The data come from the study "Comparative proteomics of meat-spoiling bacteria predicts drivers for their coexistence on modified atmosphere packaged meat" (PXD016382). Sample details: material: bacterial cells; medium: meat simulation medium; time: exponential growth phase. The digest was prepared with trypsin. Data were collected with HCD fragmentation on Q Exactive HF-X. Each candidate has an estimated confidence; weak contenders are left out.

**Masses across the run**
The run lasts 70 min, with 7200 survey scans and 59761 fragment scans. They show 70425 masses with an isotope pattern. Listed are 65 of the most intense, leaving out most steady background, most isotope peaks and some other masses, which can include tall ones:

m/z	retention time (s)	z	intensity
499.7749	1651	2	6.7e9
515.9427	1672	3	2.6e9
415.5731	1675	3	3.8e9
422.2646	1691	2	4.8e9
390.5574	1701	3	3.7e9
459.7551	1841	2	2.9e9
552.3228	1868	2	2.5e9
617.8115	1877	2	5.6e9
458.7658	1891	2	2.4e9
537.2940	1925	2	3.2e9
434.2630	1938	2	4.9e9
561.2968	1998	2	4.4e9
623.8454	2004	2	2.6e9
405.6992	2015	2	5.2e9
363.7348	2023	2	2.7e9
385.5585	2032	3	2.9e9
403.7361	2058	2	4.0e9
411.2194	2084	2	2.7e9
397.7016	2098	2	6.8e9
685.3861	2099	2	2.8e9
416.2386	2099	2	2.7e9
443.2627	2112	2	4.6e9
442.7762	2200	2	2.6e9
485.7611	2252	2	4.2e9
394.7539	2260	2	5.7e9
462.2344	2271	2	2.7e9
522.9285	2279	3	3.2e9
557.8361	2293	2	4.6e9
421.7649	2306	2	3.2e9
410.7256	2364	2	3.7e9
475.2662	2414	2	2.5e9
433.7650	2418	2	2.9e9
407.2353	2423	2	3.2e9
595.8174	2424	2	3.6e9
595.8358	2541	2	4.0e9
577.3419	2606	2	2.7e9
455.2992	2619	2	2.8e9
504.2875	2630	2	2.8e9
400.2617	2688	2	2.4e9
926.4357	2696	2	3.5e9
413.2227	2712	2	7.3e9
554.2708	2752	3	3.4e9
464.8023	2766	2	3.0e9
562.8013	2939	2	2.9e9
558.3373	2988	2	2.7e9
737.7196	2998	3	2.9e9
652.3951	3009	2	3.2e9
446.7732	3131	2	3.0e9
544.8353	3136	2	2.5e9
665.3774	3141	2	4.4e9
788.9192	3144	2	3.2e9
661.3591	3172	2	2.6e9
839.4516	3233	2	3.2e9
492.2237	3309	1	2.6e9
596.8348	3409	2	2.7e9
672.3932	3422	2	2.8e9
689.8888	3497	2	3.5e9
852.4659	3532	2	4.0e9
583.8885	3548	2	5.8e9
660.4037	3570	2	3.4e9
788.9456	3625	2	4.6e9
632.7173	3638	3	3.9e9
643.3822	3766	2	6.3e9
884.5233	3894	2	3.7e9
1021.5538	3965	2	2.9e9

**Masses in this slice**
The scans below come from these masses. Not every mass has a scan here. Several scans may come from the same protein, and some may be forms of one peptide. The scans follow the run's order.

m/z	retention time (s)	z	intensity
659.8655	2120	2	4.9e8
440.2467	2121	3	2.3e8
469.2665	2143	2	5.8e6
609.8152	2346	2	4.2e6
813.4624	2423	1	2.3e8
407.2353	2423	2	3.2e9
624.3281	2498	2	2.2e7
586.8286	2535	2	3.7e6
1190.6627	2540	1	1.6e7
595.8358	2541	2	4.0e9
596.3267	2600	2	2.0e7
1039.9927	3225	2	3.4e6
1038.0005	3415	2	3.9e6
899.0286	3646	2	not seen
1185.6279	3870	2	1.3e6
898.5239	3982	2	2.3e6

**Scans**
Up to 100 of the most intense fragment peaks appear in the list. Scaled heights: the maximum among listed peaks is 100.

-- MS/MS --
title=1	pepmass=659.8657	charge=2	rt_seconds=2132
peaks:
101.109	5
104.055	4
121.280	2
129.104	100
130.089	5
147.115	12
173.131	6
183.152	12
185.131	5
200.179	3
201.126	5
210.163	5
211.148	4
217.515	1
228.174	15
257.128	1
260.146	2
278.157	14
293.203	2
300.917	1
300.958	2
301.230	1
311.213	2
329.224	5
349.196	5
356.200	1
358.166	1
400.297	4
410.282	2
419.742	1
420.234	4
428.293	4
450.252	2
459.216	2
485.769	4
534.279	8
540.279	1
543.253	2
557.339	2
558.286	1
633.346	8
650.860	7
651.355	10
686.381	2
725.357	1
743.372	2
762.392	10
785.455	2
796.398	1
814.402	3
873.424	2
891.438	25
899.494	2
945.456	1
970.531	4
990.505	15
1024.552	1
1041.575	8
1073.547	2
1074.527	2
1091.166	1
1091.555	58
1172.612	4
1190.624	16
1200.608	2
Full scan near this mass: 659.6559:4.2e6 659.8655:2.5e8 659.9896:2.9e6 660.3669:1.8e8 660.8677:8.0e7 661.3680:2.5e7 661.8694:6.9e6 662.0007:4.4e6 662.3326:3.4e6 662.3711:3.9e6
Candidate: KVTVEEVNAAMK - 99%
Peak annotations: 129.104 [y1-H2O+], 1091.555 [y10+], 891.438 [y8+], 1190.624 [y11+], 228.174 [b2+], 990.505 [y9+], 278.157 [y2+], 147.115 [y1+], 762.392 [y7+], 651.355 [prec-NH3++], 534.279 [y5+], 1041.575 [b10+], 633.346 [y6+], 650.860 [prec-H2O++], 173.131 [internal VT-CO], 201.126 [internal VT], 130.089 [y1-NH3+], 349.196 [y3+], 210.163 [b2-H2O+], 101.109 [a1+], 329.224 [b3+], 428.293 [b4+], 420.234 [y4+], 970.531 [b9+], 104.055 [imm. M], 1172.612 [b11+], 400.297 [a4+], 485.769 [b9++], 211.148 [b2-NH3+], 200.179 [a2+], 899.494 [b8+], 557.339 [b5+], 459.216 [internal TVEE], 1073.547 [y10-H2O+], 686.381 [b6+], 410.282 [b4-H2O+], 450.252 [b8++], 873.424 [y8-H2O+], 785.455 [b7+], 1074.527 [y10-NH3+], 260.146 [y2-H2O+], 311.213 [b3-H2O+], 358.166 [internal VEE], 257.128 [internal NAA], 301.230 [a3+], 1024.552 [b10-NH3+], 356.200 [internal VNAA]

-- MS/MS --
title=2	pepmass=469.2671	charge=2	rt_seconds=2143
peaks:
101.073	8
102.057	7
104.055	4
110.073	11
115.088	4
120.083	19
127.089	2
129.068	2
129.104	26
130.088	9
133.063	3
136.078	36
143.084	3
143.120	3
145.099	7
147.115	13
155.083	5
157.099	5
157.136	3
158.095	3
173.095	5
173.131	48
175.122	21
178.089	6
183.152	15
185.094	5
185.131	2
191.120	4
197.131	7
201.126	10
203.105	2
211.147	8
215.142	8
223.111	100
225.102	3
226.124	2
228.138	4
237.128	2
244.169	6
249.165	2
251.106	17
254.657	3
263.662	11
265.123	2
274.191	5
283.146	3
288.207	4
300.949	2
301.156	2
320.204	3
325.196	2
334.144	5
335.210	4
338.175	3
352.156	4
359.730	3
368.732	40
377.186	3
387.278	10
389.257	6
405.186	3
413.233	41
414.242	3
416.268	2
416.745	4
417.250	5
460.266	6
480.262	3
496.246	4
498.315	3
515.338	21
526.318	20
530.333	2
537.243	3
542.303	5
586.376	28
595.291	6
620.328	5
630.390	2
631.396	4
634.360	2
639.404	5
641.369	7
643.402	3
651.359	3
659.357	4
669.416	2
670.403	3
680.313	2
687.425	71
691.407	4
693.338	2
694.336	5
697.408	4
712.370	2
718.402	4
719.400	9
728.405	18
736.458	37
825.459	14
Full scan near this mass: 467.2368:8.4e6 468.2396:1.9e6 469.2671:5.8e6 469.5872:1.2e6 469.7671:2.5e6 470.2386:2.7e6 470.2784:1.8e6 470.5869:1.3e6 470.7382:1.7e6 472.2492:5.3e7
Candidate: SYTAQLVR - 99%
Peak annotations: 223.111 [a2+], 687.425 [y6+], 136.078 [imm. Y], 586.376 [y5+], 515.338 [y4+], 175.122 [y1+], 251.106 [b2+], 387.278 [y3+], 101.073 [imm. Q], 460.266 [prec-H2O++], 274.191 [y2+], 334.144 [b3-H2O+], 416.745 [y7-H2O++], 335.210 [y6-H2O++], 352.156 [b3+], 414.242 [internal TAQL], 158.095 [y1-NH3+], 670.403 [y6-NH3+], 498.315 [y4-NH3+], 283.146 [internal TAQ-H2O], 405.186 [b4-H2O+], 301.156 [internal TAQ], 669.416 [y6-H2O+]

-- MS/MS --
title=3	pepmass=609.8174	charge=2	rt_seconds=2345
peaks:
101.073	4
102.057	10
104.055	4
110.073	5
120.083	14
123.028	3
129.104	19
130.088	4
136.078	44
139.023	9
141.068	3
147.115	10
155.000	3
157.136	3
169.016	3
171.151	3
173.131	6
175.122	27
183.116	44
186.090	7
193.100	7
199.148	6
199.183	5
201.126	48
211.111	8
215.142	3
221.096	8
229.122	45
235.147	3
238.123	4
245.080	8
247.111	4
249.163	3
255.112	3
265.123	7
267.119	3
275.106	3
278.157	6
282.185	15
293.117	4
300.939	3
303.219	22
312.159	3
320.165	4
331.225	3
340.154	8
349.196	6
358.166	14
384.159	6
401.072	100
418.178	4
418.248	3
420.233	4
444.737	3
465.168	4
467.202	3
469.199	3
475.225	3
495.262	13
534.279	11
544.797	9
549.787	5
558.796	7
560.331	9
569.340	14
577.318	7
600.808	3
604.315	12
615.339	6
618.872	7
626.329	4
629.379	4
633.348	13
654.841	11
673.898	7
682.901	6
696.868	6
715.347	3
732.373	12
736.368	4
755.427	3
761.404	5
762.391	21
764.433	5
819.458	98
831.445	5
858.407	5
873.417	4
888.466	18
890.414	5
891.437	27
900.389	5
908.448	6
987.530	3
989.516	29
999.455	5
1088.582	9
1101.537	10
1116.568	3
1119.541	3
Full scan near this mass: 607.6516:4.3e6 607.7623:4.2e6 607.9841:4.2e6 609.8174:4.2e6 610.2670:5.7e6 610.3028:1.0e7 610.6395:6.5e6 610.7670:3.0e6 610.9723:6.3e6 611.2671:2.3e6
Relative to scan 1, the neutral mass is about 100.10 Da lighter. Shared peaks include that scan's y1+, y2+, y3+, y4+, y5+, y6+, y7+ and y8+. Moved by the same mass: that scan's b3+ to 229.122 (b2+ here).
Candidate: VT(+27.99)VEEVNAAMK - 60% or (+27.99)-VTVEEVNAAMK - 25% or anything else - 15%
The fragments leave the site open.
Peak annotations for the first candidate: 201.126 [a2+], 229.122 [b2+], 891.437 [y8+], 762.391 [y7+], 129.104 [y1-H2O+], 358.166 [internal T(+27.99)VE], 633.348 [y6+], 534.279 [y5+], 102.057 [imm. E], 147.115 [y1+], 1101.537 [y10-H2O+], 211.111 [b2-H2O+], 340.154 [internal T(+27.99)VE-H2O], 349.196 [y3+], 278.157 [y2+], 130.088 [y1-NH3+], 420.233 [y4+], 104.055 [imm. M], 600.808 [prec-H2O++], 1119.541 [y10+]

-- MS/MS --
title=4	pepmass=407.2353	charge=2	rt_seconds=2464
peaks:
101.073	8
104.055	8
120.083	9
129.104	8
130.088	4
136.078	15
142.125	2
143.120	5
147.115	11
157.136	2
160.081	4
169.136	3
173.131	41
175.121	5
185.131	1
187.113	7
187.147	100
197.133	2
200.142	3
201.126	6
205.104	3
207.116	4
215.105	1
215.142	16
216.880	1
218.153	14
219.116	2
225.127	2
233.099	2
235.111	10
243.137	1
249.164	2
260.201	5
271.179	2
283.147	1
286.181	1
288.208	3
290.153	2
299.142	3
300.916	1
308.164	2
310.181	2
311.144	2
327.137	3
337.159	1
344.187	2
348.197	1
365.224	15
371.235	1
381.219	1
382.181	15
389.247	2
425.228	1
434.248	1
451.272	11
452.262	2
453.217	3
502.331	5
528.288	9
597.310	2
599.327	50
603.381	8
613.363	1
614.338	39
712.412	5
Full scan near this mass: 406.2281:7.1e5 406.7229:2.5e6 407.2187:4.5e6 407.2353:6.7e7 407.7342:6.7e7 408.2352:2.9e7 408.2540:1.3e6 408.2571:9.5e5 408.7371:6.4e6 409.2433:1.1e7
Candidate: TLAYFAK - 99%
Peak annotations: 187.147 [a2+], 599.327 [y5+], 215.142 [b2+], 136.078 [imm. Y], 365.224 [y3+], 382.181 [internal AYF], 218.153 [y2+], 147.115 [y1+], 235.111 [internal AY], 528.288 [y4+], 120.083 [imm. F], 129.104 [y1-H2O+], 201.126 [y2-NH3+], 712.412 [y6+], 207.116 [internal AY-CO], 130.088 [y1-NH3+], 453.217 [internal AYFA], 200.142 [y2-H2O+], 197.133 [b2-H2O+], 219.116 [internal FA], 157.136 [internal LA-CO], 311.144 [internal YF], 348.197 [y3-NH3+], 185.131 [internal LA], 283.147 [internal YF-CO], 286.181 [b3+]

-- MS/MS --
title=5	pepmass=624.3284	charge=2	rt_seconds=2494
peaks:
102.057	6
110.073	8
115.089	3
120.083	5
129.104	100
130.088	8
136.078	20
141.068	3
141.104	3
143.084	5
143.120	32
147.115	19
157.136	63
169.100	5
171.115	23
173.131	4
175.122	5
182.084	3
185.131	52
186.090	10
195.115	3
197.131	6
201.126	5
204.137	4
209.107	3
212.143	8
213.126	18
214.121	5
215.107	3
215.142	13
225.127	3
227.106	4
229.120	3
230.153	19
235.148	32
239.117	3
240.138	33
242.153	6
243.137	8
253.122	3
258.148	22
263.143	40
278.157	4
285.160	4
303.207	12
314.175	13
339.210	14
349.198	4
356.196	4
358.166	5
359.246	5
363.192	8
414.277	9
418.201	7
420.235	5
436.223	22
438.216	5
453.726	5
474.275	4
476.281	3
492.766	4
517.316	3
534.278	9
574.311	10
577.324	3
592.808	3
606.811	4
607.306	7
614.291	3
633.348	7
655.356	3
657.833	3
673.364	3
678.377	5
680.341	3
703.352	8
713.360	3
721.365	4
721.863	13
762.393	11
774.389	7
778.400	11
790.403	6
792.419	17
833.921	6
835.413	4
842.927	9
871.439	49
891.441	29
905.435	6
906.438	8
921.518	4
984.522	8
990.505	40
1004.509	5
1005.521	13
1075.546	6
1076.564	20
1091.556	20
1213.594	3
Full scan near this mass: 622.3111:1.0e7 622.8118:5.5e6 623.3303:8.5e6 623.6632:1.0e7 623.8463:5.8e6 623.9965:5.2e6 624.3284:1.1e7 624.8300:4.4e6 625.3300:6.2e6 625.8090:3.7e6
Against scan 1, this peptide measures about 71.07 Da lighter. Recurring here: scan 1's y3+, y4+, y5+, y6+, y7+, y8+, y9+ and y10+. Moved by the same mass: that scan's b3+ to 258.148 (b2+ here).
Candidate: (+57.02)-VTVEEVNAAMK - 80% or anything else - 20%
Peak annotations: 129.104 [a1+], 990.505 [y9+], 240.138 [b2-H2O+], 891.441 [y8+], 258.148 [b2+], 1091.556 [y10+], 147.115 [y1+], 230.153 [a2+], 339.210 [b3-H2O+], 762.393 [y7+], 534.278 [y5+], 130.088 [y1-NH3+], 633.348 [y6+], 102.057 [imm. E], 358.166 [internal VEE], 420.235 [y4+], 356.196 [internal VNAA], 278.157 [y2+], 349.198 [y3+], 285.160 [internal VNA]

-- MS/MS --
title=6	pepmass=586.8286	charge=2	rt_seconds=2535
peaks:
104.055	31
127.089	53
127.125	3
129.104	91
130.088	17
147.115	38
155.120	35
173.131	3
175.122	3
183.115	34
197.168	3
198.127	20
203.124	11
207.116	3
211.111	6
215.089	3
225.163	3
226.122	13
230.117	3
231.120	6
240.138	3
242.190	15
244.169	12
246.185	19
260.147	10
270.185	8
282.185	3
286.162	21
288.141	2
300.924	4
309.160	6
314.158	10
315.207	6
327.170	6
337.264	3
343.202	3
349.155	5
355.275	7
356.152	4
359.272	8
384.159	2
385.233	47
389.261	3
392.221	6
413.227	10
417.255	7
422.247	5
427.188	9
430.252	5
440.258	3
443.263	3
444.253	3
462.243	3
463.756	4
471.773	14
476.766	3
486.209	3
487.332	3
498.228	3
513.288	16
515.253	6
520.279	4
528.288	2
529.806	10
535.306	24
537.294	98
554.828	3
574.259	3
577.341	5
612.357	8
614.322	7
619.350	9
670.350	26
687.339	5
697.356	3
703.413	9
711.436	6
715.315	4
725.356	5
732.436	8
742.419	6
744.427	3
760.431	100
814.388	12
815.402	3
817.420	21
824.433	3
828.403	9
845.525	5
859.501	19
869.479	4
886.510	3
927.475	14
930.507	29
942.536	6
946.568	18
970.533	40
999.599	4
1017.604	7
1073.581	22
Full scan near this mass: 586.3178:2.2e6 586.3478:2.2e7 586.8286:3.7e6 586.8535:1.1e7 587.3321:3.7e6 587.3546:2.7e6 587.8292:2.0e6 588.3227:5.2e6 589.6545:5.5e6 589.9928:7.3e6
Candidate: VMT(-18.01)VGDTQLVK - 90%
Peak annotations: 760.431 [y7+], 537.294 [y10++], 129.104 [y1-H2O+], 385.233 [a4+], 147.115 [y1+], 104.055 [imm. M], 1073.581 [y10+], 286.162 [a3+], 246.185 [y2+], 859.501 [y8+], 130.088 [y1-NH3+], 927.475 [b9+], 471.773 [y9++], 814.388 [b8+], 203.124 [a2+], 314.158 [b3+], 413.227 [b4+], 703.413 [y6+], 359.272 [y3+], 742.419 [y7-H2O+], 942.536 [y9+], 231.120 [b2+], 430.252 [y8++], 240.138 [internal T(-18.01)VG], 487.332 [y4+], 343.202 [y6-H2O++], 528.288 [y10-H2O++]

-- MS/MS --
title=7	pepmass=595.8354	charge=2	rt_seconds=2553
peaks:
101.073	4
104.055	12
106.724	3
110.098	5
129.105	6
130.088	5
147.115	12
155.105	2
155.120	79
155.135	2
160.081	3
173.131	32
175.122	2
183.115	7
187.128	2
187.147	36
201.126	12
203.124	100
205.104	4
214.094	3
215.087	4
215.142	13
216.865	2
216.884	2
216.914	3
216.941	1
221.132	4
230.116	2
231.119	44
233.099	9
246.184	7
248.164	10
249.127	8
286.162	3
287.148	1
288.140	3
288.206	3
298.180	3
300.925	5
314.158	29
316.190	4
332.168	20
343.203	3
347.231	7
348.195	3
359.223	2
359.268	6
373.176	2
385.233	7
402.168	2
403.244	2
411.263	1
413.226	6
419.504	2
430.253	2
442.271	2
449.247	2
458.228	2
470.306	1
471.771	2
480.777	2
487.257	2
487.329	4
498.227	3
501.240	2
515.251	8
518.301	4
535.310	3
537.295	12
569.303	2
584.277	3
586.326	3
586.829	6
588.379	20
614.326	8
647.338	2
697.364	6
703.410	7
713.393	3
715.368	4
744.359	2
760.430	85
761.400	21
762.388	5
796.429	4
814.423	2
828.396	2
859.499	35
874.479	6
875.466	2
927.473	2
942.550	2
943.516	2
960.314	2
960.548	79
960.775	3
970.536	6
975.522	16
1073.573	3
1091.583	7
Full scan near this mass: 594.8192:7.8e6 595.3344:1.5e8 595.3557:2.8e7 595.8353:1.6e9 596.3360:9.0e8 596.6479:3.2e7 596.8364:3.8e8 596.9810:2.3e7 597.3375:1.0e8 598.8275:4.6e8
Against scan 6, the neutral mass is about 18.01 Da heavier. Shared peaks include that scan's y1+, y2+, y3+, y4+, y6+, y7+, y8+ and y8++. Moved by the same mass, divided by the ion's charge: scan 6's b3+ to 332.168, y9+ to 960.548, y9++ to 480.777, y10+ to 1091.583.
Candidate: VMTVGDTQLVK - 99%
Peak annotations: 203.124 [a2+], 760.430 [y7+], 960.548 [y9+], 231.119 [b2+], 859.499 [y8+], 173.131 [internal TV-CO], 314.158 [b3-H2O+], 332.168 [b3+], 588.379 [y5+], 201.126 [internal TV], 104.055 [imm. M], 537.295 [y10-H2O++], 147.115 [y1+], 233.099 [internal MT], 703.410 [y6+], 246.184 [y2+], 1091.583 [y10+], 183.115 [internal TV-H2O], 586.829 [prec-H2O++], 359.268 [y3+], 129.105 [y1-H2O+], 413.226 [b4-H2O+], 130.088 [y1-NH3+], 487.329 [y4+], 215.087 [internal MT-H2O], 205.104 [internal MT-CO], 101.073 [imm. Q], 343.203 [y6-H2O++], 1073.573 [y10-H2O+], 402.168 [internal GDTQ], 230.116 [internal TQ], 927.473 [b9-H2O+], 373.176 [internal TVGD], 442.271 [internal TQLV], 430.253 [y8++], 458.228 [internal DTQL], 943.516 [y9-NH3+], 480.777 [y9++], 471.771 [y9-H2O++], 470.306 [y4-NH3+]

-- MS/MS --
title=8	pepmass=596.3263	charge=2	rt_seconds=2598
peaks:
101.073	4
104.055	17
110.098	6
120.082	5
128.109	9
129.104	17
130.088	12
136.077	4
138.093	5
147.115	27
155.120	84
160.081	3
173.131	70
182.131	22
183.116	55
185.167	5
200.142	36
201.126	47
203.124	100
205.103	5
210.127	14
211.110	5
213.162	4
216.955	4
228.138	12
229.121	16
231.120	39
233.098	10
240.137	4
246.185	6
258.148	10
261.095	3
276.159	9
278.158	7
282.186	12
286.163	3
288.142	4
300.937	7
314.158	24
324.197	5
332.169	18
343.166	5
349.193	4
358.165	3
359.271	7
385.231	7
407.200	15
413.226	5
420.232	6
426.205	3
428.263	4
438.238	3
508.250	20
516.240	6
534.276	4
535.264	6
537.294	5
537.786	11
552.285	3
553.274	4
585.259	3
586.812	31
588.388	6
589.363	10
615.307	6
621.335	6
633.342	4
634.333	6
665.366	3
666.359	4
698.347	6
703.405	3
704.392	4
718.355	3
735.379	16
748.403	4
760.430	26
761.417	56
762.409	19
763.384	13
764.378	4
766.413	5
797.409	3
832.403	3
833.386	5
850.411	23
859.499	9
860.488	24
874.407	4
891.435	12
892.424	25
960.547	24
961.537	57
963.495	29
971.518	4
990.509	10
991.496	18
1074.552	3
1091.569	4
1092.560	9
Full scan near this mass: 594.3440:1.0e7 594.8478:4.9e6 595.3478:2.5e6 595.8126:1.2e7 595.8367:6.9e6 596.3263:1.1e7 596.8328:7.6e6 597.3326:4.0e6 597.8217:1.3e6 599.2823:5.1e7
Compared with scan 7, this peptide measures about 0.98 Da heavier. Shared peaks include scan 7's b2+, b3+, y1+, y2+ and y3+. Shifted by that mass: scan 7's y5+ to 589.363, y6+ to 704.392, y7+ to 761.417, y8+ to 860.488, y9+ to 961.537.
Candidate: VMTVGDTQ(+0.98)LVK - 95%
Peak annotations: 203.124 [a2+], 961.537 [y9+], 761.417 [y7+], 231.120 [b2+], 147.115 [y1+], 314.158 [b3-H2O+], 860.488 [y8+], 332.169 [b3+], 129.104 [y1-H2O+], 104.055 [imm. M], 130.088 [y1-NH3+], 537.786 [y10-H2O++], 589.363 [y5+], 258.148 [internal TVG], 359.271 [y3+], 246.185 [y2+], 413.226 [b4-H2O+], 833.386 [b8+], 704.392 [y6+], 240.137 [internal TVG-H2O]

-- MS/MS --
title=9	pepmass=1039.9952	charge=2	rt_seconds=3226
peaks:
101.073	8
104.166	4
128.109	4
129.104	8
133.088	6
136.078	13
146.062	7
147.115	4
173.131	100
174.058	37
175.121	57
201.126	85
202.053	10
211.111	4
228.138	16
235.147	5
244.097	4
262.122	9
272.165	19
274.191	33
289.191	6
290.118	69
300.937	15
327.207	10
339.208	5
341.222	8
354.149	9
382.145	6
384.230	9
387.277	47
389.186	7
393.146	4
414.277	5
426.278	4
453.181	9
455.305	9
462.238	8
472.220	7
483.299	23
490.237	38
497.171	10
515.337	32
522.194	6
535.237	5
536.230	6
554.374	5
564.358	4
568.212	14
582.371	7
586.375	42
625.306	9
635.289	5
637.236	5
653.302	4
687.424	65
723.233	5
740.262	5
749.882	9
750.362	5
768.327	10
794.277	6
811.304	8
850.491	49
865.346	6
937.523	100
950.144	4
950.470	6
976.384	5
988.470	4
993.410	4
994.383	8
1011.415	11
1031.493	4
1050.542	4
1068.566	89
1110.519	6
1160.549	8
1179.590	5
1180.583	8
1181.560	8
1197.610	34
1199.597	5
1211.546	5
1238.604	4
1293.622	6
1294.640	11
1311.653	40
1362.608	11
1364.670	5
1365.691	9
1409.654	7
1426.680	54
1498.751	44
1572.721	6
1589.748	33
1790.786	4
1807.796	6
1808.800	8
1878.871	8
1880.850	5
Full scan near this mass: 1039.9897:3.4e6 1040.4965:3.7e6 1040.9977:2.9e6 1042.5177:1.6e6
Compared with scan 2, this peptide measures about 1141.46 Da heavier. The peaks in common include scan 2's y1+, y2+, y3+, y4+, y5+ and y6+.
Candidate: TVAW(+31.99)YDNEMSYTAQLVR - 90%
Peak annotations: 937.523 [y8+], 173.131 [a2+], 1068.566 [y9+], 201.126 [b2+], 290.118 [internal AW(+31.99)], 687.424 [y6+], 175.121 [y1+], 1426.680 [y12+], 850.491 [y7+], 387.277 [y3+], 586.375 [y5+], 1311.653 [y11+], 490.237 [b4+], 1197.610 [y10+], 1589.748 [y13+], 274.191 [y2+], 515.337 [y4+], 272.165 [b3+], 568.212 [internal AW(+31.99)YD], 136.078 [imm. Y], 1011.415 [b8+], 768.327 [b6+], 497.171 [internal W(+31.99)YD], 354.149 [internal W(+31.99)Y-CO], 262.122 [internal AW(+31.99)-CO], 625.306 [a5+], 453.181 [internal AW(+31.99)Y], 1878.871 [y15+], 1180.583 [y10-NH3+], 101.073 [imm. Q], 341.222 [internal QLV], 462.238 [a4+], 1409.654 [y12-NH3+], 389.186 [internal VAW(+31.99)], 382.145 [internal W(+31.99)Y], 865.346 [b7-NH3+], 522.194 [internal YDNE], 1572.721 [y13-NH3+], 1179.590 [y10-H2O+], 635.289 [b5-H2O+], 653.302 [b5+], 244.097 [internal NE], 1790.786 [y14-NH3+], 393.146 [internal YDN], 993.410 [b8-H2O+]

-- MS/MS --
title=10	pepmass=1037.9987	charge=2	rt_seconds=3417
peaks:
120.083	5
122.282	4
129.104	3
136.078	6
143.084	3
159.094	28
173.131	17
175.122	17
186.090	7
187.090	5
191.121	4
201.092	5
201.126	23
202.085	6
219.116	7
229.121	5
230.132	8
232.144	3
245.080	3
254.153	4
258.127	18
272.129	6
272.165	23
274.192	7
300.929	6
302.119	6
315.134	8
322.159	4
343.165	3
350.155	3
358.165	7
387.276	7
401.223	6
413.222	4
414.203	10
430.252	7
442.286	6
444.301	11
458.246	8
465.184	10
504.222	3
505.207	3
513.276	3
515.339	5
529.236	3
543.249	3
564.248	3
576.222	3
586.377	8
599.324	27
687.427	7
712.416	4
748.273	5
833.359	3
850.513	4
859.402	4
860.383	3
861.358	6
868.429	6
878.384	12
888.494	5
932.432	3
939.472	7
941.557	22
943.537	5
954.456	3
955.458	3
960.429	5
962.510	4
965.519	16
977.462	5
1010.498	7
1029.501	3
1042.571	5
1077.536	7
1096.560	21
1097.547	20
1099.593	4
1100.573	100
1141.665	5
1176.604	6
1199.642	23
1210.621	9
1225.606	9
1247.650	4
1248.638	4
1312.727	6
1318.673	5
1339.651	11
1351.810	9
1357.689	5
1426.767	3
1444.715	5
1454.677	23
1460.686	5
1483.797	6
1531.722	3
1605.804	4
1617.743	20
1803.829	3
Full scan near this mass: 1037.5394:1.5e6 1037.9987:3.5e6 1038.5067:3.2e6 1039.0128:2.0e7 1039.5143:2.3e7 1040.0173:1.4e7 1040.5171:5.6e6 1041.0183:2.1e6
Relative to scan 9, the neutral mass is about 3.99 Da lighter. Recurring here: that scan's b2+, b3+, y1+, y2+, y3+, y4+, y5+ and y6+.
Candidate: TVAWYDNEMS(+27.99)YTAQLVR - 85% or anything else - 15%
Peak annotations: 159.094 [imm. W], 201.126 [b2+], 272.165 [b3+], 1454.677 [y12+], 1096.560 [y9+], 1617.743 [y13+], 175.122 [y1+], 173.131 [a2+], 965.519 [y8+], 1339.651 [y11+], 465.184 [internal WYD], 1225.606 [y10+], 458.246 [b4+], 586.377 [y5+], 274.192 [y2+], 430.252 [a4+], 687.427 [y6+], 387.276 [y3+], 136.078 [imm. Y], 515.339 [y4+], 254.153 [b3-H2O+], 833.359 [b7-NH3+], 1803.829 [y14+]

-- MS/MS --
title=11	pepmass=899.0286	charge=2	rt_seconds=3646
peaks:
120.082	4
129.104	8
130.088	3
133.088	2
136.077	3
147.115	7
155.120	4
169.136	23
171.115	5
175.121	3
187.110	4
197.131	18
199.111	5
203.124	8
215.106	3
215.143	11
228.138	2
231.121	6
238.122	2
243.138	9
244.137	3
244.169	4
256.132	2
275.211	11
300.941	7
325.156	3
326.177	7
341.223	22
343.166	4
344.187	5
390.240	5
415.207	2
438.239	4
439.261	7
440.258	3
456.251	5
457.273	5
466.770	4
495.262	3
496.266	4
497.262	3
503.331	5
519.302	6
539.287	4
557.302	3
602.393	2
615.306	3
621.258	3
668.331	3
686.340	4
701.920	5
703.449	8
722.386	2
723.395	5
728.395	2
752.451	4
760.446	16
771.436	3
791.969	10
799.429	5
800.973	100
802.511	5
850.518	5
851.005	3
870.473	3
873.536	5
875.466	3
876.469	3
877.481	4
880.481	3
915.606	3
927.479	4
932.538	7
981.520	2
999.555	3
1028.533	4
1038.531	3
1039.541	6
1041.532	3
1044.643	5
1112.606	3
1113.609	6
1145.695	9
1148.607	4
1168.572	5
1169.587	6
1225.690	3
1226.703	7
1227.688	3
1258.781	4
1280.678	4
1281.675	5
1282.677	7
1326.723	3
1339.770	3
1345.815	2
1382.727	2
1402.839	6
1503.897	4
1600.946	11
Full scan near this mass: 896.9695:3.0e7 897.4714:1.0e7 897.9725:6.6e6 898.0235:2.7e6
Candidate: PVPTGSLTELVTVLDKK - 90%
Peak annotations: 800.973 [y15++], 169.136 [a2+], 197.131 [b2+], 275.211 [y2+], 1600.946 [y15+], 791.969 [y15-H2O++], 1145.695 [y10+], 129.104 [y1-H2O+], 703.449 [y6+], 326.177 [internal LTE-H2O], 147.115 [y1+], 1402.839 [y13+], 344.187 [internal LTE], 802.511 [y7+], 457.273 [internal LTEL], 390.240 [y3+], 503.331 [y4+], 701.920 [y13++], 456.251 [internal PTGSL], 1044.643 [y9+], 343.166 [internal PTGS], 752.451 [y14++], 539.287 [b6+], 1258.781 [y11+], 1503.897 [y14+], 915.606 [y8+], 130.088 [y1-NH3+], 557.302 [internal PTGSLT], 256.132 [internal PTG], 602.393 [y5+], 1345.815 [y12+], 238.122 [internal PTG-H2O]

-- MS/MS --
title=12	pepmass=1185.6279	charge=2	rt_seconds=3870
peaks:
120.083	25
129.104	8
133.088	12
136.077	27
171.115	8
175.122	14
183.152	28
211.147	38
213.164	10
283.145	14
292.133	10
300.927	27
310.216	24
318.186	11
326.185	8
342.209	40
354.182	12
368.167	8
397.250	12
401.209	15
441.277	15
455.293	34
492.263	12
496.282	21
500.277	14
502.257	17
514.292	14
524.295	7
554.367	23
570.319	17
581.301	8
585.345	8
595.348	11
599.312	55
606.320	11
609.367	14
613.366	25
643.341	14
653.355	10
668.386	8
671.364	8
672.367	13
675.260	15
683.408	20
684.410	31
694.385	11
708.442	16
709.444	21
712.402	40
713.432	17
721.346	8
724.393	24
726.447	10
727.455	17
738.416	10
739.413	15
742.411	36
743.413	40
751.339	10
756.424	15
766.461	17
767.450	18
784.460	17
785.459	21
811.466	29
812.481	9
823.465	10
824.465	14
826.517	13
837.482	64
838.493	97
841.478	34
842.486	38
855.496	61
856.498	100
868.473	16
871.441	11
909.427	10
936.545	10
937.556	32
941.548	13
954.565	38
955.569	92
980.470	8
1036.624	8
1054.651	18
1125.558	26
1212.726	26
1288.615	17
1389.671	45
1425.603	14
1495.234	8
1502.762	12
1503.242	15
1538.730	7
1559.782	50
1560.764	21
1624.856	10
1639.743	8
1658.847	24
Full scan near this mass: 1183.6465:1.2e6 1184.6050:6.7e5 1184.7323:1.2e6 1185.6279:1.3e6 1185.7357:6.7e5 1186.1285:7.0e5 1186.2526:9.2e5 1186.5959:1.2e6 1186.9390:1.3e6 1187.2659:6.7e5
Candidate: PIVSSDIVGITYGSLFDETQTK - 99%
Peak annotations: 599.312 [b6+], 1559.782 [y14+], 1389.671 [y12+], 712.402 [b7+], 211.147 [b2+], 811.466 [b8+], 183.152 [a2+], 136.077 [imm. Y], 1125.558 [y10+], 120.083 [imm. F], 1658.847 [y15+], 310.216 [b3+], 1288.615 [y11+], 1502.762 [y13+], 397.250 [b4+], 694.385 [b7-H2O+], 606.320 [y5+], 129.104 [y1-H2O+], 721.346 [y6+], 581.301 [b6-H2O+]

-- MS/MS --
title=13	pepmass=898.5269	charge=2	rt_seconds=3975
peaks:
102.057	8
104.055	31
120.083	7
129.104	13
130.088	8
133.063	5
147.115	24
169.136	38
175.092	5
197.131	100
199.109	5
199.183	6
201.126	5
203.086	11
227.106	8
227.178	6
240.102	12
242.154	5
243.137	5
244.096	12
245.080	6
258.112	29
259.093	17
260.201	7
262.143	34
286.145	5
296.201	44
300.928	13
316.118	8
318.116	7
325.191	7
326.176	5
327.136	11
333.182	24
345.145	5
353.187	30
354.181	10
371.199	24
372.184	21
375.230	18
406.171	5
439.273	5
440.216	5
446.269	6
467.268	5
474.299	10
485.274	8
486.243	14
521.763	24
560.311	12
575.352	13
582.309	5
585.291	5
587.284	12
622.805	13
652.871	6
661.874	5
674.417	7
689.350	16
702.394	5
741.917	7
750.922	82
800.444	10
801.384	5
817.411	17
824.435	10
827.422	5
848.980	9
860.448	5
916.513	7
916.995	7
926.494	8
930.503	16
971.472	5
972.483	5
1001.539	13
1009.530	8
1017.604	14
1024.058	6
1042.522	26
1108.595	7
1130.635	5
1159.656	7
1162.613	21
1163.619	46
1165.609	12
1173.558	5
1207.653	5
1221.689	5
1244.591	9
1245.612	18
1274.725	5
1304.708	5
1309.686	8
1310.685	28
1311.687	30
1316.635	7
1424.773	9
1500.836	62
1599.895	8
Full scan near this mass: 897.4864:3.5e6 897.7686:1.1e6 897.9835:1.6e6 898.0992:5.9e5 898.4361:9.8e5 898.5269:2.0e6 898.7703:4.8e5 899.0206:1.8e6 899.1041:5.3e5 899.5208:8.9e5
Candidate: VPVPT(+27.99)GSLTELVTVLDK - 70% or VPVPTGS(+27.99)LTELVTVLDK - 20%
The fragments leave the site open.
Peak annotations for the first candidate: 197.131 [b2+], 750.922 [y14++], 1500.836 [y14+], 296.201 [b3+], 169.136 [a2+], 262.143 [y2+], 147.115 [y1+], 375.230 [y3+], 1017.604 [y9+], 575.352 [y5+], 129.104 [y1-H2O+], 474.299 [y4+], 848.980 [y16++], 1009.530 [b10+], 130.088 [y1-NH3+], 1599.895 [y15+], 102.057 [imm. E], 741.917 [y14-H2O++], 674.417 [y6+], 1221.689 [b12+], 326.176 [internal VPT(+27.99)], 702.394 [y13++]

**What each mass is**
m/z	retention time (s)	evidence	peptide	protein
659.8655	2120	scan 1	KVTVEEVNAAMK	gap
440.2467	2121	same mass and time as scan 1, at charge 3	KVTVEEVNAAMK	gap
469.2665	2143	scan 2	SYTAQLVR	gap
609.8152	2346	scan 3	VT(+27.99)VEEVNAAMK (site uncertain)	gap
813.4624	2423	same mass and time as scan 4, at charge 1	TLAYFAK	gap
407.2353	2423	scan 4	TLAYFAK	gap
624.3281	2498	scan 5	(+57.02)-VTVEEVNAAMK (uncertain)	gap, if the peptide is right
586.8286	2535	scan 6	VMT(-18.01)VGDTQLVK	gap
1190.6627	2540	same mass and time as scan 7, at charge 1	VMTVGDTQLVK	gap
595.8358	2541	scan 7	VMTVGDTQLVK	gap
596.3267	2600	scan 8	VMTVGDTQ(+0.98)LVK	gap
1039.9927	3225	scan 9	TVAW(+31.99)YDNEMSYTAQLVR	gap
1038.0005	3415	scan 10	TVAWYDNEMS(+27.99)YTAQLVR	gap
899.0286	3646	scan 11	PVPTGSLTELVTVLDKK	gap
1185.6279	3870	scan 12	PIVSSDIVGITYGSLFDETQTK	gap
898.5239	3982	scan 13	VPVPT(+27.99)GSLTELVTVLDK (site uncertain)	gap

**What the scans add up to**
- Scans 1, 2, 3, 4, 6, 7, 8, 9, 10, 11, 12 and 13: 9 peptides of Glyceraldehyde-3-phosphate dehydrogenase (gap, A0A1D2K175). These scans cover residues 235-263 and 279-335 of its 338 residues. Scan 5 may belong here too.